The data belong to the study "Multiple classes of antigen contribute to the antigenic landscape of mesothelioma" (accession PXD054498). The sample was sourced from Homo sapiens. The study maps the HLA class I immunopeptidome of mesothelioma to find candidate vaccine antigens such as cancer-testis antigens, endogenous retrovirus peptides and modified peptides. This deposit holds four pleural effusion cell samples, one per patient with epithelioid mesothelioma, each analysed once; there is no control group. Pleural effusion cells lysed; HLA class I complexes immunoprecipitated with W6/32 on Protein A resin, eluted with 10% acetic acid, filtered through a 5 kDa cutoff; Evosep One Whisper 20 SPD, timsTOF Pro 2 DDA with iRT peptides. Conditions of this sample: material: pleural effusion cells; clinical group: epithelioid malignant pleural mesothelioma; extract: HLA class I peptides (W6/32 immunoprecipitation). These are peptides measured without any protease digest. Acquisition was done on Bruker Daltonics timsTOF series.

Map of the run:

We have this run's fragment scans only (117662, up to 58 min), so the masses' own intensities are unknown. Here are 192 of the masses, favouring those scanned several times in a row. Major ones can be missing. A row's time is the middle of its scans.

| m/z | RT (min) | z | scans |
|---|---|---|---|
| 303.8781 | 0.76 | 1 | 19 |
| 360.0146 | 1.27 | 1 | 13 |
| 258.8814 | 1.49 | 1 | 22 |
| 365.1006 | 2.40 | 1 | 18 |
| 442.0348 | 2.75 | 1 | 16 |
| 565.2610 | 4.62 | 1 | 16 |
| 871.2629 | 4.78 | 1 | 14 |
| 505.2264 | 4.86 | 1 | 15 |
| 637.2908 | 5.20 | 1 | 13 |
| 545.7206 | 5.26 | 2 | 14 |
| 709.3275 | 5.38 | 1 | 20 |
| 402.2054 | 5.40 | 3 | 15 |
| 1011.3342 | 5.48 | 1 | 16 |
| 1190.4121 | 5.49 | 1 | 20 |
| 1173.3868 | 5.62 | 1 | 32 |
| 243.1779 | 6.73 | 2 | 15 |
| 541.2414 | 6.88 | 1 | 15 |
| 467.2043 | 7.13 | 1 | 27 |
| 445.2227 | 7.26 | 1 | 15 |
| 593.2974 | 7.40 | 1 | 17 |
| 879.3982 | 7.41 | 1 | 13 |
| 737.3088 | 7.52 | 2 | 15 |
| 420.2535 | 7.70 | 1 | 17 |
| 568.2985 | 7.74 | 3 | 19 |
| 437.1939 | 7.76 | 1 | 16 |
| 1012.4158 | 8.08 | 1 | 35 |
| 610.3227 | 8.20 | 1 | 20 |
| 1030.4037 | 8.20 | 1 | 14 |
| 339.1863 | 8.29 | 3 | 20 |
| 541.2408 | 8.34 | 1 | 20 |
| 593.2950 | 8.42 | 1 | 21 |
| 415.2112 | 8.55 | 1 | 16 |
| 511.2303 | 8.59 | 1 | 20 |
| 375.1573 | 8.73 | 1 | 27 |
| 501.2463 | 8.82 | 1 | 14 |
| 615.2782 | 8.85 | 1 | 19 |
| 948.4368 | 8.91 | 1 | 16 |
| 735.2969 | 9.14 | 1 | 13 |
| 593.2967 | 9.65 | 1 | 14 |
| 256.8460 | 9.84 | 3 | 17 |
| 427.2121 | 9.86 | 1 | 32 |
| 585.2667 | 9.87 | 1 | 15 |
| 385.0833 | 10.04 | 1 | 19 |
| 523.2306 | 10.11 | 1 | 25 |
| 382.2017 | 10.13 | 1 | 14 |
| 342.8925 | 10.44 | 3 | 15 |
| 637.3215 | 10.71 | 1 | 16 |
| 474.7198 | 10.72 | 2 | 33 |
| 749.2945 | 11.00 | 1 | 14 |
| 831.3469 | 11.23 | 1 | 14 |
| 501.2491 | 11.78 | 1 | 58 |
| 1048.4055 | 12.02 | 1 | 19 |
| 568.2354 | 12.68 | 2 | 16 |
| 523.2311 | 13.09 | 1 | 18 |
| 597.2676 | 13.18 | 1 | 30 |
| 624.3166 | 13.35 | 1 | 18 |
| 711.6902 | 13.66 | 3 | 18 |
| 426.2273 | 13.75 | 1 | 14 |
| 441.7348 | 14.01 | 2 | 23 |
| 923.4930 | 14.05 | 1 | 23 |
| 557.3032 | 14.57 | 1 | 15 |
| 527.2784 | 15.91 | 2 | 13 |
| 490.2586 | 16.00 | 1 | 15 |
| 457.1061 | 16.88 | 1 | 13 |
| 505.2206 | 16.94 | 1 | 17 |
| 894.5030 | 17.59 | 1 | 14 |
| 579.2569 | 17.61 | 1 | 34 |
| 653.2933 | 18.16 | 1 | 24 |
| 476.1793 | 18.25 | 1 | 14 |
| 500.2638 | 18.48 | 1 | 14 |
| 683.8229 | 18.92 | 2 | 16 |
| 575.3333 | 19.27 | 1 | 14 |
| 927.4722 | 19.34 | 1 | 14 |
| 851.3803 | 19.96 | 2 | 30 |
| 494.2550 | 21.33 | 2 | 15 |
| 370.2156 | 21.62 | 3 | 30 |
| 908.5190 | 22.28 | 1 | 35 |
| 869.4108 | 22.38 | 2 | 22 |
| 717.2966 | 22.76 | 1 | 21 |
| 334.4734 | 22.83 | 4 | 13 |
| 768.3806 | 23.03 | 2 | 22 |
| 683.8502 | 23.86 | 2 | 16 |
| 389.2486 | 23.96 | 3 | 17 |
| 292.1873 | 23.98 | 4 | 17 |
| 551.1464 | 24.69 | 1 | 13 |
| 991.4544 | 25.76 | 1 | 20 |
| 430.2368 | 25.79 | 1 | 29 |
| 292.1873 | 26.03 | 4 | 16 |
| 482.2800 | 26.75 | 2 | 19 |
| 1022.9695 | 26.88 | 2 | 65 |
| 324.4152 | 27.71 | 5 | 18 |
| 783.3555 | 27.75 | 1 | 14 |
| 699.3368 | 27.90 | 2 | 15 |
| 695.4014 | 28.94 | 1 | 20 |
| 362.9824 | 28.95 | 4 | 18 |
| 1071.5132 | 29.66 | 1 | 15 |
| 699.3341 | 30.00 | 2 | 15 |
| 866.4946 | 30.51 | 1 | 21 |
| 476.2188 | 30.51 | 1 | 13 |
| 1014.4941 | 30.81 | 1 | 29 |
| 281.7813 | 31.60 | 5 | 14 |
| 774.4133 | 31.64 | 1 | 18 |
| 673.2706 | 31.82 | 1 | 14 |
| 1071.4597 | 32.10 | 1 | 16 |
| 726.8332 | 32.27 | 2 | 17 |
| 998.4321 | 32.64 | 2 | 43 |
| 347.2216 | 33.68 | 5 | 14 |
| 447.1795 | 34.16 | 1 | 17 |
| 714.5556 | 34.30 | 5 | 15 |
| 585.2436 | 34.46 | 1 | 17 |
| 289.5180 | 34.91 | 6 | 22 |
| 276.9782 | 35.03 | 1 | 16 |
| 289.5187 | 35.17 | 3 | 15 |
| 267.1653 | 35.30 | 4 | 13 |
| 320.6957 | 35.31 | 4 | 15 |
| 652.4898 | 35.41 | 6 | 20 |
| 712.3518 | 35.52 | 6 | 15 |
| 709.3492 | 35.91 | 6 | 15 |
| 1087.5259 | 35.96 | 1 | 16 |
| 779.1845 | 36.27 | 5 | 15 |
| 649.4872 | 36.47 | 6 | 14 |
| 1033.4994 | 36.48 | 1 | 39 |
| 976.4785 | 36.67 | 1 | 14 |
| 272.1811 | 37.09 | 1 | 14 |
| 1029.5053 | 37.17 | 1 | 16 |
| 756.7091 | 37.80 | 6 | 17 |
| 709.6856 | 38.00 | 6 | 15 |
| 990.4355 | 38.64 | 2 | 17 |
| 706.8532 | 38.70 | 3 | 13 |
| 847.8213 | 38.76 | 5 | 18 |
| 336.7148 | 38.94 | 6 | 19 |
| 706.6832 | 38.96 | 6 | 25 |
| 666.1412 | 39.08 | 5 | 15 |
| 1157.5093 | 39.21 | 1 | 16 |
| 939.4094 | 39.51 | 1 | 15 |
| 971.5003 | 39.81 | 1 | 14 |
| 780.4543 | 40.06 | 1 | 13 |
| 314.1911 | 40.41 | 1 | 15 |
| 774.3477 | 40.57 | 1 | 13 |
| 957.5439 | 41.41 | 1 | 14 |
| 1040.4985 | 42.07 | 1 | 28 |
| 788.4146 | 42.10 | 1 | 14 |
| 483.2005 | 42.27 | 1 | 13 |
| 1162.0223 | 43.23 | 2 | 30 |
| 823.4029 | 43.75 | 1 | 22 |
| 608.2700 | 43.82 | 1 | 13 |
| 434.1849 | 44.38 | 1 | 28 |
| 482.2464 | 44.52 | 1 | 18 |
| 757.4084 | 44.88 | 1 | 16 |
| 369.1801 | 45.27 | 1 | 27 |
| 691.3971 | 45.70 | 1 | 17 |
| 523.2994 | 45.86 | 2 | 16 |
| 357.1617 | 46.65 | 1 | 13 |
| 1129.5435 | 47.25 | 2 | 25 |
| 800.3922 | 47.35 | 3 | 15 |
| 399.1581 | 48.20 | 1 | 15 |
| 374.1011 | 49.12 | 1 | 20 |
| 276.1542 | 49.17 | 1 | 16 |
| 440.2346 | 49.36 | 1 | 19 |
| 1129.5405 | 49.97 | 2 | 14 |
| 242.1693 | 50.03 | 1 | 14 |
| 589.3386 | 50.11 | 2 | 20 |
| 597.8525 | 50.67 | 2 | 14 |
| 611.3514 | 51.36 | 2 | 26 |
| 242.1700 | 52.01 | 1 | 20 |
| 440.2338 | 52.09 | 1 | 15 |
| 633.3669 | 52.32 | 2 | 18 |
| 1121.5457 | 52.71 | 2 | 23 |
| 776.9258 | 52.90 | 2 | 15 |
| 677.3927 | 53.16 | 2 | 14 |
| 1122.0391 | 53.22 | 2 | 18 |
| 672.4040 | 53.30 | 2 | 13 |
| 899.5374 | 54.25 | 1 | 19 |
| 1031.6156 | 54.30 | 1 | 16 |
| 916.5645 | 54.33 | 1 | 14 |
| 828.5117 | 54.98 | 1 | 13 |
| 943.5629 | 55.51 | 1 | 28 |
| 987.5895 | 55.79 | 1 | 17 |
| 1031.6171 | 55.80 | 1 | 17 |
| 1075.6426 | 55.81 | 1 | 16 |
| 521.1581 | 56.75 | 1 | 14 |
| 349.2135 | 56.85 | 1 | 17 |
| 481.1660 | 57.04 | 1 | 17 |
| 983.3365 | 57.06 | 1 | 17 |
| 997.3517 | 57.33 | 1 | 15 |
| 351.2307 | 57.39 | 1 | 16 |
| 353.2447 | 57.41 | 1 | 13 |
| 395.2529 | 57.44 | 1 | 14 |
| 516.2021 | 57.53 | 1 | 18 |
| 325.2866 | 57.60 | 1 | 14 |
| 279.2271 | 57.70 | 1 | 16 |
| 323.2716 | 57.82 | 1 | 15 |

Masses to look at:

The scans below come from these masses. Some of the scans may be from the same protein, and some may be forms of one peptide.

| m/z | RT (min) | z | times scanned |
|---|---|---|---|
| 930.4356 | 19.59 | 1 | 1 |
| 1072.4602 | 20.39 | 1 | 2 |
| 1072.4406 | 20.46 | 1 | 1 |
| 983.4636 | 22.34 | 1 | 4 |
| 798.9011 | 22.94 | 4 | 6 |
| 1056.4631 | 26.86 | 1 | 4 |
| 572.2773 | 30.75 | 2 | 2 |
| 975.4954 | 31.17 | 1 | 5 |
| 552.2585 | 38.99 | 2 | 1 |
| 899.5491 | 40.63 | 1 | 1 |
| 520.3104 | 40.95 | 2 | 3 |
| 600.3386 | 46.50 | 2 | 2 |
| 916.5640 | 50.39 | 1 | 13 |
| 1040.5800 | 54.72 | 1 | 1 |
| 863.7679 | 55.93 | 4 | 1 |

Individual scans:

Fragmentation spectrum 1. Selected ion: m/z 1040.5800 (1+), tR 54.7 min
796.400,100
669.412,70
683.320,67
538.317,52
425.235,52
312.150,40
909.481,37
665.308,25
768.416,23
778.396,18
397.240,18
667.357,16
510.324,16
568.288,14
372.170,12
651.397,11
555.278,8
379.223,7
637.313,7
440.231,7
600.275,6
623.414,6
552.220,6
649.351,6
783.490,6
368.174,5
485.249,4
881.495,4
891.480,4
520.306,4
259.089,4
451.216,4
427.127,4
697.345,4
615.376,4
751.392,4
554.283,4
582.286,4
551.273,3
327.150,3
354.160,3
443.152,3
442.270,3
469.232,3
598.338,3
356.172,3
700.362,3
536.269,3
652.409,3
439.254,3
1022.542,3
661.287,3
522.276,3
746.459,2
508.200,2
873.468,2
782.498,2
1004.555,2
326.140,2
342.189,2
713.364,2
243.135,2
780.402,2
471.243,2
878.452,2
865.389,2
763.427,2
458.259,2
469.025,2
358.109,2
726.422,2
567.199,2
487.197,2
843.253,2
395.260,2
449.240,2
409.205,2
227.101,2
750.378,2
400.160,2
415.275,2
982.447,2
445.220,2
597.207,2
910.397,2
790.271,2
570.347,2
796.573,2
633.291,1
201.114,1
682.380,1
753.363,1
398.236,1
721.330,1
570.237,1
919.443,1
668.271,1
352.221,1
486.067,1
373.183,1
Potential peptides:
* EELPVDIIL - 0.99
Source protein: Coatomer subunit gamma-1 (COPG1, Q9Y678)
Assignments: {"669.41": "y6", "782.50": "y7 +L", "259.09": "b2 +EE", "372.17": "b3 +L", "469.23": "b4 +P", "568.29": "b5 +V", "683.32": "b6 +D", "796.40": "b7 +I", "909.48": "b8 +I", "651.40": "y6-H2O", "451.22": "b4-H2O", "665.31": "b6-H2O", "778.40": "b7-H2O", "891.48": "b8-H2O", "768.42": "a7", "881.50": "a8", "1022.54": "prec-H2O", "243.14": "internal EL", "312.15": "internal PVD", "425.24": "internal LPVD", "439.25": "internal ELPV", "538.32": "internal PVDII", "652.41": "y6-H2O iso1"}

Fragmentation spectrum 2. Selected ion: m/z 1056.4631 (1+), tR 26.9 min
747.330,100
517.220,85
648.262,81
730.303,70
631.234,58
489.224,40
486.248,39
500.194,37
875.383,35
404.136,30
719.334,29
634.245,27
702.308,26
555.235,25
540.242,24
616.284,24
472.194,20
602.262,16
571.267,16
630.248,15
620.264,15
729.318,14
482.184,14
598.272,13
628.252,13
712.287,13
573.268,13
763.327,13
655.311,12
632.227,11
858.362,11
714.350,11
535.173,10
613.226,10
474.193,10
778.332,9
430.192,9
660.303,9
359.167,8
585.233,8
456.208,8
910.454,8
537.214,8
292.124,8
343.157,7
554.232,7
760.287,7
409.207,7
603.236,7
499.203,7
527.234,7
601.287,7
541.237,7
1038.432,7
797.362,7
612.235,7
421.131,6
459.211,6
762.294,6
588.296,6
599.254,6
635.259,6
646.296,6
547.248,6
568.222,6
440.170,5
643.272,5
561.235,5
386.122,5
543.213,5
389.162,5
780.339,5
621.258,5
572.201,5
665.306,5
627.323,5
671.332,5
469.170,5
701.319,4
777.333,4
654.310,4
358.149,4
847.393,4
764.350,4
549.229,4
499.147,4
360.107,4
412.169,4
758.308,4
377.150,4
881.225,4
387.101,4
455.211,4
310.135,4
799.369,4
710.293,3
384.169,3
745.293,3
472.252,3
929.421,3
Potential peptides:
* SSDNIMVQY - 0.99
Source protein: Coatomer subunit gamma-1 (COPG1, Q9Y678) (or a close relative)
Assignments: {"310.14": "y2 +QY", "409.21": "y3 +V", "540.24": "y4 +M", "404.14": "b4", "517.22": "b5 +I", "648.26": "b6 +M", "747.33": "b7 +V", "875.38": "b8 +Q", "292.12": "y2-H2O", "386.12": "b4-H2O", "499.20": "b5-H2O", "500.19": "b5-NH3", "630.25": "b6-H2O", "631.23": "b6-NH3", "729.32": "b7-H2O", "730.30": "b7-NH3", "858.36": "b8-NH3", "489.22": "a5", "620.26": "a6", "719.33": "a7", "847.39": "a8", "1038.43": "prec-H2O", "343.16": "internal DNI", "359.17": "internal NIM", "430.19": "internal SDNI", "472.25": "internal IMVQ", "474.19": "internal DNIM", "541.24": "y4 iso1", "621.26": "a6 iso1", "632.23": "b6-NH3 iso1"}

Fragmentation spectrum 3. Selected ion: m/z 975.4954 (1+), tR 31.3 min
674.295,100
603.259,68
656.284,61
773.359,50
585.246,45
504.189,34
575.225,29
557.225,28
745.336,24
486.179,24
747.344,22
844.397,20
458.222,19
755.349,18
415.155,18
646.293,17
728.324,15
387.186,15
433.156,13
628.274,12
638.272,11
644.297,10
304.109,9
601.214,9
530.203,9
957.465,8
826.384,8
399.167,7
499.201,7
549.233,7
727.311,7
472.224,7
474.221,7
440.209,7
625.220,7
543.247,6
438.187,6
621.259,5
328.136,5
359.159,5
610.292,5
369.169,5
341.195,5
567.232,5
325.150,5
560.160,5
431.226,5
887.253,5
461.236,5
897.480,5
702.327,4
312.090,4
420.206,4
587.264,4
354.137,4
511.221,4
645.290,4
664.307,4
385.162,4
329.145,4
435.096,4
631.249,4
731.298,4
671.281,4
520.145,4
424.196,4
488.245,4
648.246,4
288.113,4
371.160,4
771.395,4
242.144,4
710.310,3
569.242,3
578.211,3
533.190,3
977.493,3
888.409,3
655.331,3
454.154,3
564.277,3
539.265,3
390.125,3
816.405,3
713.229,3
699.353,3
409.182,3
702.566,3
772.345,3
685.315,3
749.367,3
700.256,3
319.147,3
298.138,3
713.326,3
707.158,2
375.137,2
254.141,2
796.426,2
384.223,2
Potential peptides:
* SESEAVAVAL - 0.95
Source protein: Rho GTPase-activating protein 45 (ARHGAP45, Q92619)
Assignments: {"304.11": "b3 +SES", "433.16": "b4 +E", "504.19": "b5 +A", "603.26": "b6 +V", "674.30": "b7 +A", "773.36": "b8 +V", "844.40": "b9 +A", "486.18": "b5-H2O", "585.25": "b6-H2O", "656.28": "b7-H2O", "755.35": "b8-H2O", "826.38": "b9-H2O", "646.29": "a7", "816.41": "a9", "957.47": "prec-H2O", "242.14": "internal AVA", "288.11": "internal SEA", "387.19": "internal SEAV"}

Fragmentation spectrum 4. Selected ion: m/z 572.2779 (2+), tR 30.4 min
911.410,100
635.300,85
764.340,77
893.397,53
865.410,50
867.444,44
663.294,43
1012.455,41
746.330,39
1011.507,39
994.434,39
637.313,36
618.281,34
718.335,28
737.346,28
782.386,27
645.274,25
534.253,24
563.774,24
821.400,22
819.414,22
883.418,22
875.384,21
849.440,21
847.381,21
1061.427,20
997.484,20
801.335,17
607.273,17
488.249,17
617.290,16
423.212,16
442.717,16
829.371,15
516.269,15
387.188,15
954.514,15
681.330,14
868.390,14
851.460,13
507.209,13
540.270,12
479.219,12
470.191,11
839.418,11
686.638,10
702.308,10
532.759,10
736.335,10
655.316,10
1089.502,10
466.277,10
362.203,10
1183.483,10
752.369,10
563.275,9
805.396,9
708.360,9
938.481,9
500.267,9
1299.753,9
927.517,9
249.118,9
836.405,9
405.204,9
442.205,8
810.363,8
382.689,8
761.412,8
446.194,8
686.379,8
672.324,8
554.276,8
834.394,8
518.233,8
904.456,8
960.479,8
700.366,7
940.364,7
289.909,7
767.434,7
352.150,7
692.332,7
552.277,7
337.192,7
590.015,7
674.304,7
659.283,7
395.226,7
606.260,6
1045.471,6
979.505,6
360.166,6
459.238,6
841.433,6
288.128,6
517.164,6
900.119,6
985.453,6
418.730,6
Potential peptides:
* FEKEETFTL - 0.99
Source protein: Coatomer subunit gamma-1 (COPG1, Q9Y678)
Assignments: {"867.44": "y7", "534.25": "b4", "663.29": "b5 +E", "764.34": "b6 +T", "911.41": "b7 +F", "1012.46": "b8 +T", "362.20": "y3-H2O", "746.33": "b6-H2O", "893.40": "b7-H2O", "635.30": "a5", "883.42": "a7", "563.28": "prec-H2O++", "387.19": "internal EKE", "507.21": "internal EETF"}

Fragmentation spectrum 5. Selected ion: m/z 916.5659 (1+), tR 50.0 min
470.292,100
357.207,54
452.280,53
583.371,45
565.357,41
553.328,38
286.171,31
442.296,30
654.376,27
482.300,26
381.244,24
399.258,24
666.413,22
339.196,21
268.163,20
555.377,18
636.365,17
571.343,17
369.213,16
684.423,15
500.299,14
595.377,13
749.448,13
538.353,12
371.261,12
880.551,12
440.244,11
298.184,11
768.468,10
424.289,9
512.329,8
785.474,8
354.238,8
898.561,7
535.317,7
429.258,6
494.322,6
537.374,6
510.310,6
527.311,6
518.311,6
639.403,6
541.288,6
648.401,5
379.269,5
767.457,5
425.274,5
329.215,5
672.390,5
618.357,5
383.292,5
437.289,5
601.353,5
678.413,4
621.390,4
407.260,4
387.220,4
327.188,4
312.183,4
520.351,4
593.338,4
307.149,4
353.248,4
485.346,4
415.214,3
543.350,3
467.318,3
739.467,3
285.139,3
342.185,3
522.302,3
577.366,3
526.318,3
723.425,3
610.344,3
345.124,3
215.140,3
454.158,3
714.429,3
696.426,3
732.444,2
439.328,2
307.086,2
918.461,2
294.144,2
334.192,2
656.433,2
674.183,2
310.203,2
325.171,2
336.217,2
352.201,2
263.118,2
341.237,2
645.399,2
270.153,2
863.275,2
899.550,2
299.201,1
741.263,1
Potential peptides:
* IATLAITTL - 0.99
Source protein: Coatomer subunit gamma-1 (COPG1, Q9Y678) (or a close relative)
Assignments: {"334.19": "y3 +TTL", "518.31": "y5 +AI", "732.44": "y7 +TL", "286.17": "b3 +IAT", "399.26": "b4 +L", "470.29": "b5 +A", "583.37": "b6 +I", "684.42": "b7 +T", "785.47": "b8 +T", "215.14": "y2-H2O", "429.26": "y4-H2O", "500.30": "y5-H2O", "714.43": "y7-H2O", "381.24": "b4-H2O", "452.28": "b5-H2O", "565.36": "b6-H2O", "666.41": "b7-H2O", "767.46": "b8-H2O", "371.26": "a4", "442.30": "a5", "555.38": "a6", "656.43": "a7", "898.56": "prec-H2O", "899.55": "prec-NH3", "357.21": "internal ATLA", "387.22": "internal AITT"}

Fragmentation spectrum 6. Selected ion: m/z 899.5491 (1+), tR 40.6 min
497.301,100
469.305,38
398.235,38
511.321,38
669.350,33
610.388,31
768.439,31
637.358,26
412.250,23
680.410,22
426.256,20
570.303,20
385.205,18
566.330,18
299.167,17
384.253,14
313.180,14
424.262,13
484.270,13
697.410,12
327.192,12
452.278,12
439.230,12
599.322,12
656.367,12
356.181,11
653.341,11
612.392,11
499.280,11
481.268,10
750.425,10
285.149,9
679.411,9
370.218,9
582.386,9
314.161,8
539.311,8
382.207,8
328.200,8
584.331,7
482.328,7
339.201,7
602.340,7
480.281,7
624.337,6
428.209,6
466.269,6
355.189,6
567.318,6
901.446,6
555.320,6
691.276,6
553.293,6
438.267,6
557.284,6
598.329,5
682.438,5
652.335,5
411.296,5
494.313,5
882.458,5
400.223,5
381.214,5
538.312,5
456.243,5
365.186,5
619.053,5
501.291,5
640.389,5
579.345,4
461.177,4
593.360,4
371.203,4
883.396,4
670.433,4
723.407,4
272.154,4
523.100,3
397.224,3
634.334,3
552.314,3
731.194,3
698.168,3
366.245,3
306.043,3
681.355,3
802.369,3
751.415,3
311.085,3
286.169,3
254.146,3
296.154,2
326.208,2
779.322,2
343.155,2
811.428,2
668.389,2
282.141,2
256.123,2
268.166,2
Potential peptides:
* VVVQAISAL - 0.95
Source protein: Coatomer subunit gamma-1 (COPG1, Q9Y678) (or a close relative)
Assignments: {"602.34": "y6", "426.26": "b4", "497.30": "b5 +A", "610.39": "b6 +I", "697.41": "b7 +S", "768.44": "b8 +A", "272.15": "y3-H2O", "584.33": "y6-H2O", "480.28": "b5-NH3", "593.36": "b6-NH3", "679.41": "b7-H2O", "680.41": "b7-NH3", "750.43": "b8-H2O", "751.42": "b8-NH3", "469.31": "a5", "582.39": "a6", "299.17": "internal VQA", "313.18": "internal QAI", "327.19": "internal VVQ", "398.24": "internal VVQA", "412.25": "internal VQAI"}

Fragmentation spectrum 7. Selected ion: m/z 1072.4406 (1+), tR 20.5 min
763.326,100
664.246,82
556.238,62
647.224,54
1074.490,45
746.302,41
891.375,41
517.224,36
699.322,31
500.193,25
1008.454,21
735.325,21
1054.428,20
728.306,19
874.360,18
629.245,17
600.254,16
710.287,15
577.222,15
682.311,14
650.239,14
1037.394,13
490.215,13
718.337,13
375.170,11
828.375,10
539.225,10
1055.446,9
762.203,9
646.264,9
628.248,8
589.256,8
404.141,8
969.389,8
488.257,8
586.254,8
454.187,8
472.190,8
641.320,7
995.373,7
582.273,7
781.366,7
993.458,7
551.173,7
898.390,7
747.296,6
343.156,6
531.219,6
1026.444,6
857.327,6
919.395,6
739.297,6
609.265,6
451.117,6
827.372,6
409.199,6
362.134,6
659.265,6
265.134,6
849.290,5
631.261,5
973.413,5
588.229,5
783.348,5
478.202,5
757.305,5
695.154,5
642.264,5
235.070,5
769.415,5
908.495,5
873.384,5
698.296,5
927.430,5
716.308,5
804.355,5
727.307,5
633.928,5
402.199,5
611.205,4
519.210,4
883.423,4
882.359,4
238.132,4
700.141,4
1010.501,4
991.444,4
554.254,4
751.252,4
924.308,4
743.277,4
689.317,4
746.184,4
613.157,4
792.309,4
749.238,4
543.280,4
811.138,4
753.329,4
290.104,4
Relative to scan 2, this peptide measures about 15.98 Da heavier. Recurring here: scan 2's b4, b5 and y3. Moved by the same mass: that scan's b6 to 664.25, b8 to 891.38.
Potential peptides:
* SSDNIM[Oxidation]VQY - 0.90
Source protein: Coatomer subunit gamma-1 (COPG1, Q9Y678) (or a close relative)
Assignments: {"409.20": "y3 +VQY", "556.24": "y4 +M[Oxidation]", "783.35": "y6 +NI", "898.39": "y7 +D", "290.10": "b3 +SSD", "404.14": "b4 +N", "517.22": "b5 +I", "664.25": "b6 +M[Oxidation]", "763.33": "b7 +V", "891.38": "b8 +Q", "539.23": "y4-NH3", "500.19": "b5-NH3", "600.25": "b6-CH4SO", "646.26": "b6-H2O", "647.22": "b6-NH3", "699.32": "b7-CH4SO", "746.30": "b7-NH3", "827.37": "b8-CH4SO", "873.38": "b8-H2O", "874.36": "b8-NH3", "735.33": "a7", "1008.45": "prec-CH4SO", "1054.43": "prec-H2O", "1055.45": "prec-NH3", "343.16": "internal DNI", "375.17": "internal NIM[Oxidation]", "488.26": "internal IM[Oxidation]VQ", "747.30": "b7-NH3 iso1"}

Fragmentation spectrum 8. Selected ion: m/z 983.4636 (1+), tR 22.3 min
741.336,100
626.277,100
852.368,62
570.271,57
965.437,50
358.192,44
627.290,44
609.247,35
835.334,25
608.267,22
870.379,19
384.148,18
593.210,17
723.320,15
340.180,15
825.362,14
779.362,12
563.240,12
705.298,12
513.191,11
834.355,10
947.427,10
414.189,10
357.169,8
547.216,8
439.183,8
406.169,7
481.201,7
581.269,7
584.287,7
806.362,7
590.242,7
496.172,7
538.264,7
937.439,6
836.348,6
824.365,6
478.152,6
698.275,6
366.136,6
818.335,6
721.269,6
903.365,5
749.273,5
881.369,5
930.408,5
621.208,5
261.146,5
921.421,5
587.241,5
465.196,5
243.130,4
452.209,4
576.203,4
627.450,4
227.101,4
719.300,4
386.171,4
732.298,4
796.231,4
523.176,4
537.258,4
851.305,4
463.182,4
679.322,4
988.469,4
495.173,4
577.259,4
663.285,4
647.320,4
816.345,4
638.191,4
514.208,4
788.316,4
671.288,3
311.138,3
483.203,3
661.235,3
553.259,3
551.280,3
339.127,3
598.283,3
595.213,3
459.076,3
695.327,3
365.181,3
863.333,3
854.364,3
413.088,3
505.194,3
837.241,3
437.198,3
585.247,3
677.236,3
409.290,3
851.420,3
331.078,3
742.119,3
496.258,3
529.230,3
Potential peptides:
* LENGPDPEL - 0.99
Source protein: PDZ domain-containing protein 2 (PDZD2, O15018)
Assignments: {"261.15": "y2 +EL", "358.19": "y3 +P", "570.27": "y5 +PD", "627.29": "y6 +G", "741.34": "y7 +N", "870.38": "y8 +E", "243.13": "b2 +LE", "357.17": "b3 +N", "414.19": "b4 +G", "626.28": "b6 +PD", "723.32": "b7 +P", "852.37": "b8 +E", "340.18": "y3-H2O", "608.27": "b6-H2O", "609.25": "b6-NH3", "705.30": "b7-H2O", "834.36": "b8-H2O", "835.33": "b8-NH3", "598.28": "a6", "695.33": "a7", "824.37": "a8", "965.44": "prec-H2O", "227.10": "internal PE", "384.15": "internal NGPD", "439.18": "internal PDPE", "836.35": "b8-NH3 iso1"}

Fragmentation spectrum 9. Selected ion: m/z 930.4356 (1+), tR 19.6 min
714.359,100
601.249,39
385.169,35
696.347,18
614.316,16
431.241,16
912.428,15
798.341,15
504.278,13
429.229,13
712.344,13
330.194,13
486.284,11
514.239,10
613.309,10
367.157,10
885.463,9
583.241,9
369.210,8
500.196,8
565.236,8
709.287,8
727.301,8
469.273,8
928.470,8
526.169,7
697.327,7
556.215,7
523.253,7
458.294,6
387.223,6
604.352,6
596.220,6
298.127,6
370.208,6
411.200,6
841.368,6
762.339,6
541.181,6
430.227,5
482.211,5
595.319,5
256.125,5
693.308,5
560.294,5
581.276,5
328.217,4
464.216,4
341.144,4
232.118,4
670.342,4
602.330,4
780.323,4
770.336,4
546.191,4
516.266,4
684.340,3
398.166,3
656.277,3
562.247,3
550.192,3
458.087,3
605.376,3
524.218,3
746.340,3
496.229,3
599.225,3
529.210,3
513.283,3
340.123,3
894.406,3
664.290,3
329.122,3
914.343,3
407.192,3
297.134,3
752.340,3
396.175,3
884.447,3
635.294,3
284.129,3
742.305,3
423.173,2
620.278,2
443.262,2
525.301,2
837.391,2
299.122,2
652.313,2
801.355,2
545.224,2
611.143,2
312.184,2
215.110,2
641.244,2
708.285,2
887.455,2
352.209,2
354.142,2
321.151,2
Potential peptides:
* SEPGETPTL - 0.99
Source protein: PDZ domain-containing protein 2 (PDZD2, O15018)
Assignments: {"330.19": "y3 +PTL", "431.24": "y4 +T", "560.29": "y5 +E", "714.36": "y7 +PG", "500.20": "b5", "601.25": "b6 +T", "312.18": "y3-H2O", "696.35": "y7-H2O", "583.24": "b6-H2O", "912.43": "prec-H2O", "385.17": "internal PGET"}

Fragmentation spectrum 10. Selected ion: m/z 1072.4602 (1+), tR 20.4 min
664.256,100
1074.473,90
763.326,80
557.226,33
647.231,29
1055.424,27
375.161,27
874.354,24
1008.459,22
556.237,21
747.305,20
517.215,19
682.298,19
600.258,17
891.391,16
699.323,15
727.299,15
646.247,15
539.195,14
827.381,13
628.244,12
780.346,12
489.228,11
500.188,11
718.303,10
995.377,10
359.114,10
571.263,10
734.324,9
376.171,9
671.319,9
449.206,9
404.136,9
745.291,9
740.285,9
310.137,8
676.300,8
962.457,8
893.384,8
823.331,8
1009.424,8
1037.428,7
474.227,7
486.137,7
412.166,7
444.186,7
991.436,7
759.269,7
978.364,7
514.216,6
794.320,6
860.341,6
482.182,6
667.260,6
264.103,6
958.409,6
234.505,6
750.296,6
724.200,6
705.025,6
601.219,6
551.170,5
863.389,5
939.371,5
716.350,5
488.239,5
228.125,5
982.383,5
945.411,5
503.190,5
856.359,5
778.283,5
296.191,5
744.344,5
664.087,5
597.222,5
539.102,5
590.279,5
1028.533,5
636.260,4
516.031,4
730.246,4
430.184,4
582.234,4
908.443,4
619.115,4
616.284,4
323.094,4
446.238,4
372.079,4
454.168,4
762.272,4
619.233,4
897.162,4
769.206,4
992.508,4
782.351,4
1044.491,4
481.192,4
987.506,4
The same precursor as scan 7 and at about the same time. The peaks in common include that scan's b4, b5, b6, b7, b8 and y4.
Potential peptides:
* SSDNIM[Oxidation]VQY - 0.99
Source protein: Coatomer subunit gamma-1 (COPG1, Q9Y678) (or a close relative)
Assignments: {"310.14": "y2 +QY", "556.24": "y4 +M[Oxidation]V", "404.14": "b4", "517.22": "b5 +I", "664.26": "b6 +M[Oxidation]", "763.33": "b7 +V", "891.39": "b8 +Q", "500.19": "b5-NH3", "600.26": "b6-CH4SO", "646.25": "b6-H2O", "647.23": "b6-NH3", "699.32": "b7-CH4SO", "827.38": "b8-CH4SO", "874.35": "b8-NH3", "489.23": "a5", "636.26": "a6", "863.39": "a8", "1008.46": "prec-CH4SO", "1055.42": "prec-NH3", "375.16": "internal NIM[Oxidation]", "430.18": "internal SDNI", "474.23": "internal NIM[Oxidation]V", "376.17": "internal NIM[Oxidation] iso1"}

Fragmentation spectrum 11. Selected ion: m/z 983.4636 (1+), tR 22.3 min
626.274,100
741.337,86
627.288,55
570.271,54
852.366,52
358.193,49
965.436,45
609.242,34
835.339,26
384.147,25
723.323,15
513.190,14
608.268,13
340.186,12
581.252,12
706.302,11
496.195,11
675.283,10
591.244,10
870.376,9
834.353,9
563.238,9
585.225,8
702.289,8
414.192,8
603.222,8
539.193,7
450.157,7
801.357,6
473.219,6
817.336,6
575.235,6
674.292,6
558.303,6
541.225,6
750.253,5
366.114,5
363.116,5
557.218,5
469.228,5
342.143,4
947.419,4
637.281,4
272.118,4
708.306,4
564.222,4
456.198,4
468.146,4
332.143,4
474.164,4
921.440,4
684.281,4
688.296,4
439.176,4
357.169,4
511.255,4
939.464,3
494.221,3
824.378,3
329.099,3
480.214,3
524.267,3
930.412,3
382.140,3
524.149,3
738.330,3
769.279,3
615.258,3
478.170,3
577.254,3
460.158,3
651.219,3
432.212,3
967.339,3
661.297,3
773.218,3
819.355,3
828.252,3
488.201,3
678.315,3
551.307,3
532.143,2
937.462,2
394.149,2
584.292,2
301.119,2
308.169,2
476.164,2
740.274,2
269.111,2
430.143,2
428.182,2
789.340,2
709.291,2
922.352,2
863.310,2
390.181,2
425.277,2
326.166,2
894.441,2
Same precursor as scan 8 and at about the same time. Shared peaks include that scan's b6, b7, b8, y3, y5, y6, y7 and y8.
Potential peptides:
* LENGPDPEL - 0.99
Source protein: PDZ domain-containing protein 2 (PDZD2, O15018)
Assignments: {"358.19": "y3 +PEL", "473.22": "y4 +D", "570.27": "y5 +P", "627.29": "y6 +G", "741.34": "y7 +N", "870.38": "y8 +E", "357.17": "b3 +LEN", "414.19": "b4 +G", "511.26": "b5 +P", "626.27": "b6 +D", "723.32": "b7 +P", "852.37": "b8 +E", "340.19": "y3-H2O", "494.22": "b5-NH3", "608.27": "b6-H2O", "609.24": "b6-NH3", "706.30": "b7-NH3", "834.35": "b8-H2O", "835.34": "b8-NH3", "824.38": "a8", "965.44": "prec-H2O", "384.15": "internal NGPD", "439.18": "internal PDPE"}

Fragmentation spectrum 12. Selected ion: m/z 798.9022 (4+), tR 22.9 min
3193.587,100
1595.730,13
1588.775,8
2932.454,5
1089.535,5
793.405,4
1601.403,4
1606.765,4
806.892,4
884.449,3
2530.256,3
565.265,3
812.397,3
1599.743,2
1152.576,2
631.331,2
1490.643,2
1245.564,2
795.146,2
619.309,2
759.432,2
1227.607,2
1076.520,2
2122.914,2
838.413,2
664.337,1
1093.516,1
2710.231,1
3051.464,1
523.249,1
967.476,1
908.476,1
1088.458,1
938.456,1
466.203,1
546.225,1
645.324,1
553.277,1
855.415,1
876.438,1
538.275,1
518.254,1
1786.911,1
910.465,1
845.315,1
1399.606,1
Potential peptides: no reliable match

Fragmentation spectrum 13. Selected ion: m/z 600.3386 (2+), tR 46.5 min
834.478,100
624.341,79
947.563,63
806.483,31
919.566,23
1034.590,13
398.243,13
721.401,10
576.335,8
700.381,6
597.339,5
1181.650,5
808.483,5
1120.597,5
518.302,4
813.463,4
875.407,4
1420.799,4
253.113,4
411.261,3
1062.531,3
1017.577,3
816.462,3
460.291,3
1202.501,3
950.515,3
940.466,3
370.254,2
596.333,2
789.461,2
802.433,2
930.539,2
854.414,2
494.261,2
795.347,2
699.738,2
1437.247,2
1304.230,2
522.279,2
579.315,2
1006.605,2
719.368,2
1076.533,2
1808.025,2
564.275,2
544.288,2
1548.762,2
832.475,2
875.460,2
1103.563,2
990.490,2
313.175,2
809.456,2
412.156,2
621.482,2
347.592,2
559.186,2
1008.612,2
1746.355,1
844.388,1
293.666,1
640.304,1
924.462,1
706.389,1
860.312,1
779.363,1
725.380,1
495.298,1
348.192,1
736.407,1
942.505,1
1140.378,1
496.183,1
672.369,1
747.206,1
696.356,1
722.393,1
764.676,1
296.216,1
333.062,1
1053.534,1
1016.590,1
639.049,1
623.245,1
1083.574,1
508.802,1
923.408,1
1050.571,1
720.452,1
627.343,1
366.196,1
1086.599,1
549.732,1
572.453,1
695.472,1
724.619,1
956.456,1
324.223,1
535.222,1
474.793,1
Potential peptides:
* RQLPEPLISF - 0.99
Source protein: Rho GTPase-activating protein 45 (ARHGAP45, Q92619)
Assignments: {"253.11": "y2 +SF", "366.20": "y3 +I", "576.34": "y5 +PL", "802.43": "y7 +PE", "398.24": "b3 +RQL", "495.30": "b4 +P", "624.34": "b5 +E", "721.40": "b6 +P", "834.48": "b7 +L", "947.56": "b8 +I", "1034.59": "b9 +S", "348.19": "y3-H2O", "816.46": "b7-H2O", "930.54": "b8-NH3", "1016.59": "b9-H2O", "1017.58": "b9-NH3", "508.80": "b9-H2O++", "370.25": "a3", "806.48": "a7", "919.57": "a8", "1006.61": "a9", "324.22": "internal PLI", "411.26": "internal PLIS", "722.39": "b6 iso1"}

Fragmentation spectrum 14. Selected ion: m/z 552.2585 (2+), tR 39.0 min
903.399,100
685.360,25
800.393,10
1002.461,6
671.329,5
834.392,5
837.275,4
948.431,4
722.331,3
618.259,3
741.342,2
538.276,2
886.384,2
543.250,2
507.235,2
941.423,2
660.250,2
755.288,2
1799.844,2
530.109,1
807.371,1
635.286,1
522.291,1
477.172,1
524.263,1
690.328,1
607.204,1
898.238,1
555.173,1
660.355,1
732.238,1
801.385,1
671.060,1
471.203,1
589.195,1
Potential peptides:
* TVCDFRLSY - 0.99
Source protein: 2-hydroxyacyl-CoA lyase 2 (ILVBL, A1L0T0)
Assignments: {"685.36": "y5", "800.39": "y6 +D", "903.40": "y7 +C", "1002.46": "y8 +V", "722.33": "b6", "886.38": "y7-NH3", "543.25": "prec-H2O++", "801.39": "y6 iso1"}

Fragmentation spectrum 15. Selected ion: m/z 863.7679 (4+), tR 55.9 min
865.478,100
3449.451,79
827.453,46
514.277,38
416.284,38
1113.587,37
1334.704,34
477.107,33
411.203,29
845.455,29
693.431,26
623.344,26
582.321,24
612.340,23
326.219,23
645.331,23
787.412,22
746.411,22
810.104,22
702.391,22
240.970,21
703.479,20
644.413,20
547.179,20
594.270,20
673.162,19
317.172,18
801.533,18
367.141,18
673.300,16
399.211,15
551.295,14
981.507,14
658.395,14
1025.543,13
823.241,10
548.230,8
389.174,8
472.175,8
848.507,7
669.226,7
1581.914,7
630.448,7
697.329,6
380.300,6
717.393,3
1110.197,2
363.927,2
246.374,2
Potential peptides: no confident match

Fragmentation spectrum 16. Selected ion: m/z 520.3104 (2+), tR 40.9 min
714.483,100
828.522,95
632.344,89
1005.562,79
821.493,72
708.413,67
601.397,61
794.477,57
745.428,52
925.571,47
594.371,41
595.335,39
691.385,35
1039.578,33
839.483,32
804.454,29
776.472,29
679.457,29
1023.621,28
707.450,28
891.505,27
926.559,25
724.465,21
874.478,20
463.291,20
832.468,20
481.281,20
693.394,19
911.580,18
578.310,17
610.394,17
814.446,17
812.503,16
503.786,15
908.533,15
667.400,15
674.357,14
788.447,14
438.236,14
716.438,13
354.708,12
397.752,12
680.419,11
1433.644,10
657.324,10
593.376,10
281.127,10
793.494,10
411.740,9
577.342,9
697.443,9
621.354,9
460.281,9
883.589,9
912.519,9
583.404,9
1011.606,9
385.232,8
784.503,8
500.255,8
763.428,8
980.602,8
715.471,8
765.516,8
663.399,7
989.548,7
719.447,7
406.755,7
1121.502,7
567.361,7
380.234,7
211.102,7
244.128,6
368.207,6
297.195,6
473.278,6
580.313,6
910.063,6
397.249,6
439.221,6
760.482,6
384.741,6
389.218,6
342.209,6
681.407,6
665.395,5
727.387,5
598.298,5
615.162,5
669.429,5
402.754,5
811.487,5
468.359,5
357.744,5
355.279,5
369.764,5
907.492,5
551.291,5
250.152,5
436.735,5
Potential peptides:
* NPNLRIISL - 0.99
Source protein: Cyclic GMP-AMP phosphodiesterase SMPDL3A (SMPDL3A, Q92484)
Assignments: {"601.40": "y5", "714.48": "y6 +L", "357.74": "y6++", "828.52": "y7 +N", "925.57": "y8 +P", "463.29": "y8++", "439.22": "b4", "595.34": "b5 +R", "708.41": "b6 +I", "354.71": "b6++", "821.49": "b7 +I", "908.53": "b8 +S", "811.49": "y7-NH3", "691.39": "b6-NH3", "804.45": "b7-NH3", "891.51": "b8-NH3", "680.42": "a6", "793.49": "a7", "481.28": "internal PNLR", "594.37": "internal PNLRI", "707.45": "internal PNLRII", "926.56": "y8 iso1"}

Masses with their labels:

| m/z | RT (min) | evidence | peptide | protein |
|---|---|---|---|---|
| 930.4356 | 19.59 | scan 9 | SEPGETPTL | PDZD2 |
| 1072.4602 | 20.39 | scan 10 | SSDNIM[Oxidation]VQY | COPG1 (or a close relative) |
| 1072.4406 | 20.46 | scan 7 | SSDNIM[Oxidation]VQY | COPG1 (or a close relative) |
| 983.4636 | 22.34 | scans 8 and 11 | LENGPDPEL | PDZD2 |
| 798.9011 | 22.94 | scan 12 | no label | - |
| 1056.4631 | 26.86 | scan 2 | SSDNIMVQY | COPG1 (or a close relative) |
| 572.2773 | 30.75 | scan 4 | FEKEETFTL | COPG1 |
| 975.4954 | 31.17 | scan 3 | SESEAVAVAL | ARHGAP45 |
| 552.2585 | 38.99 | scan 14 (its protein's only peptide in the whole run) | TVCDFRLSY | ILVBL (rests on one peptide) |
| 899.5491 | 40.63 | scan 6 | VVVQAISAL | COPG1 (or a close relative) |
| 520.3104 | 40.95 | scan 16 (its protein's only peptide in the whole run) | NPNLRIISL | SMPDL3A (rests on one peptide) |
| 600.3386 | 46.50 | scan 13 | RQLPEPLISF | ARHGAP45 |
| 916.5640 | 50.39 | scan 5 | IATLAITTL | COPG1 (or a close relative) |
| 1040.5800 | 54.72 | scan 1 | EELPVDIIL | COPG1 |
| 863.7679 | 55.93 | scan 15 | no label | - |

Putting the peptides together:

- Scans 1, 2, 4, 5, 6, 7 and 10: 5 peptides of Coatomer subunit gamma-1 (COPG1, Q9Y678). These scans cover residues 186-194, 340-348, 378-386, 783-791 and 862-870 of its 874 residues. 3 of the peptides could also come from a close relative.
- Scans 3 and 13: 2 peptides of Rho GTPase-activating protein 45 (ARHGAP45, Q92619). These scans cover residues 838-847 and 878-887 of its 1136 residues.
- Scans 8, 9 and 11: 2 peptides of PDZ domain-containing protein 2 (PDZD2, O15018). These scans cover residues 195-203 and 250-258 of its 2839 residues.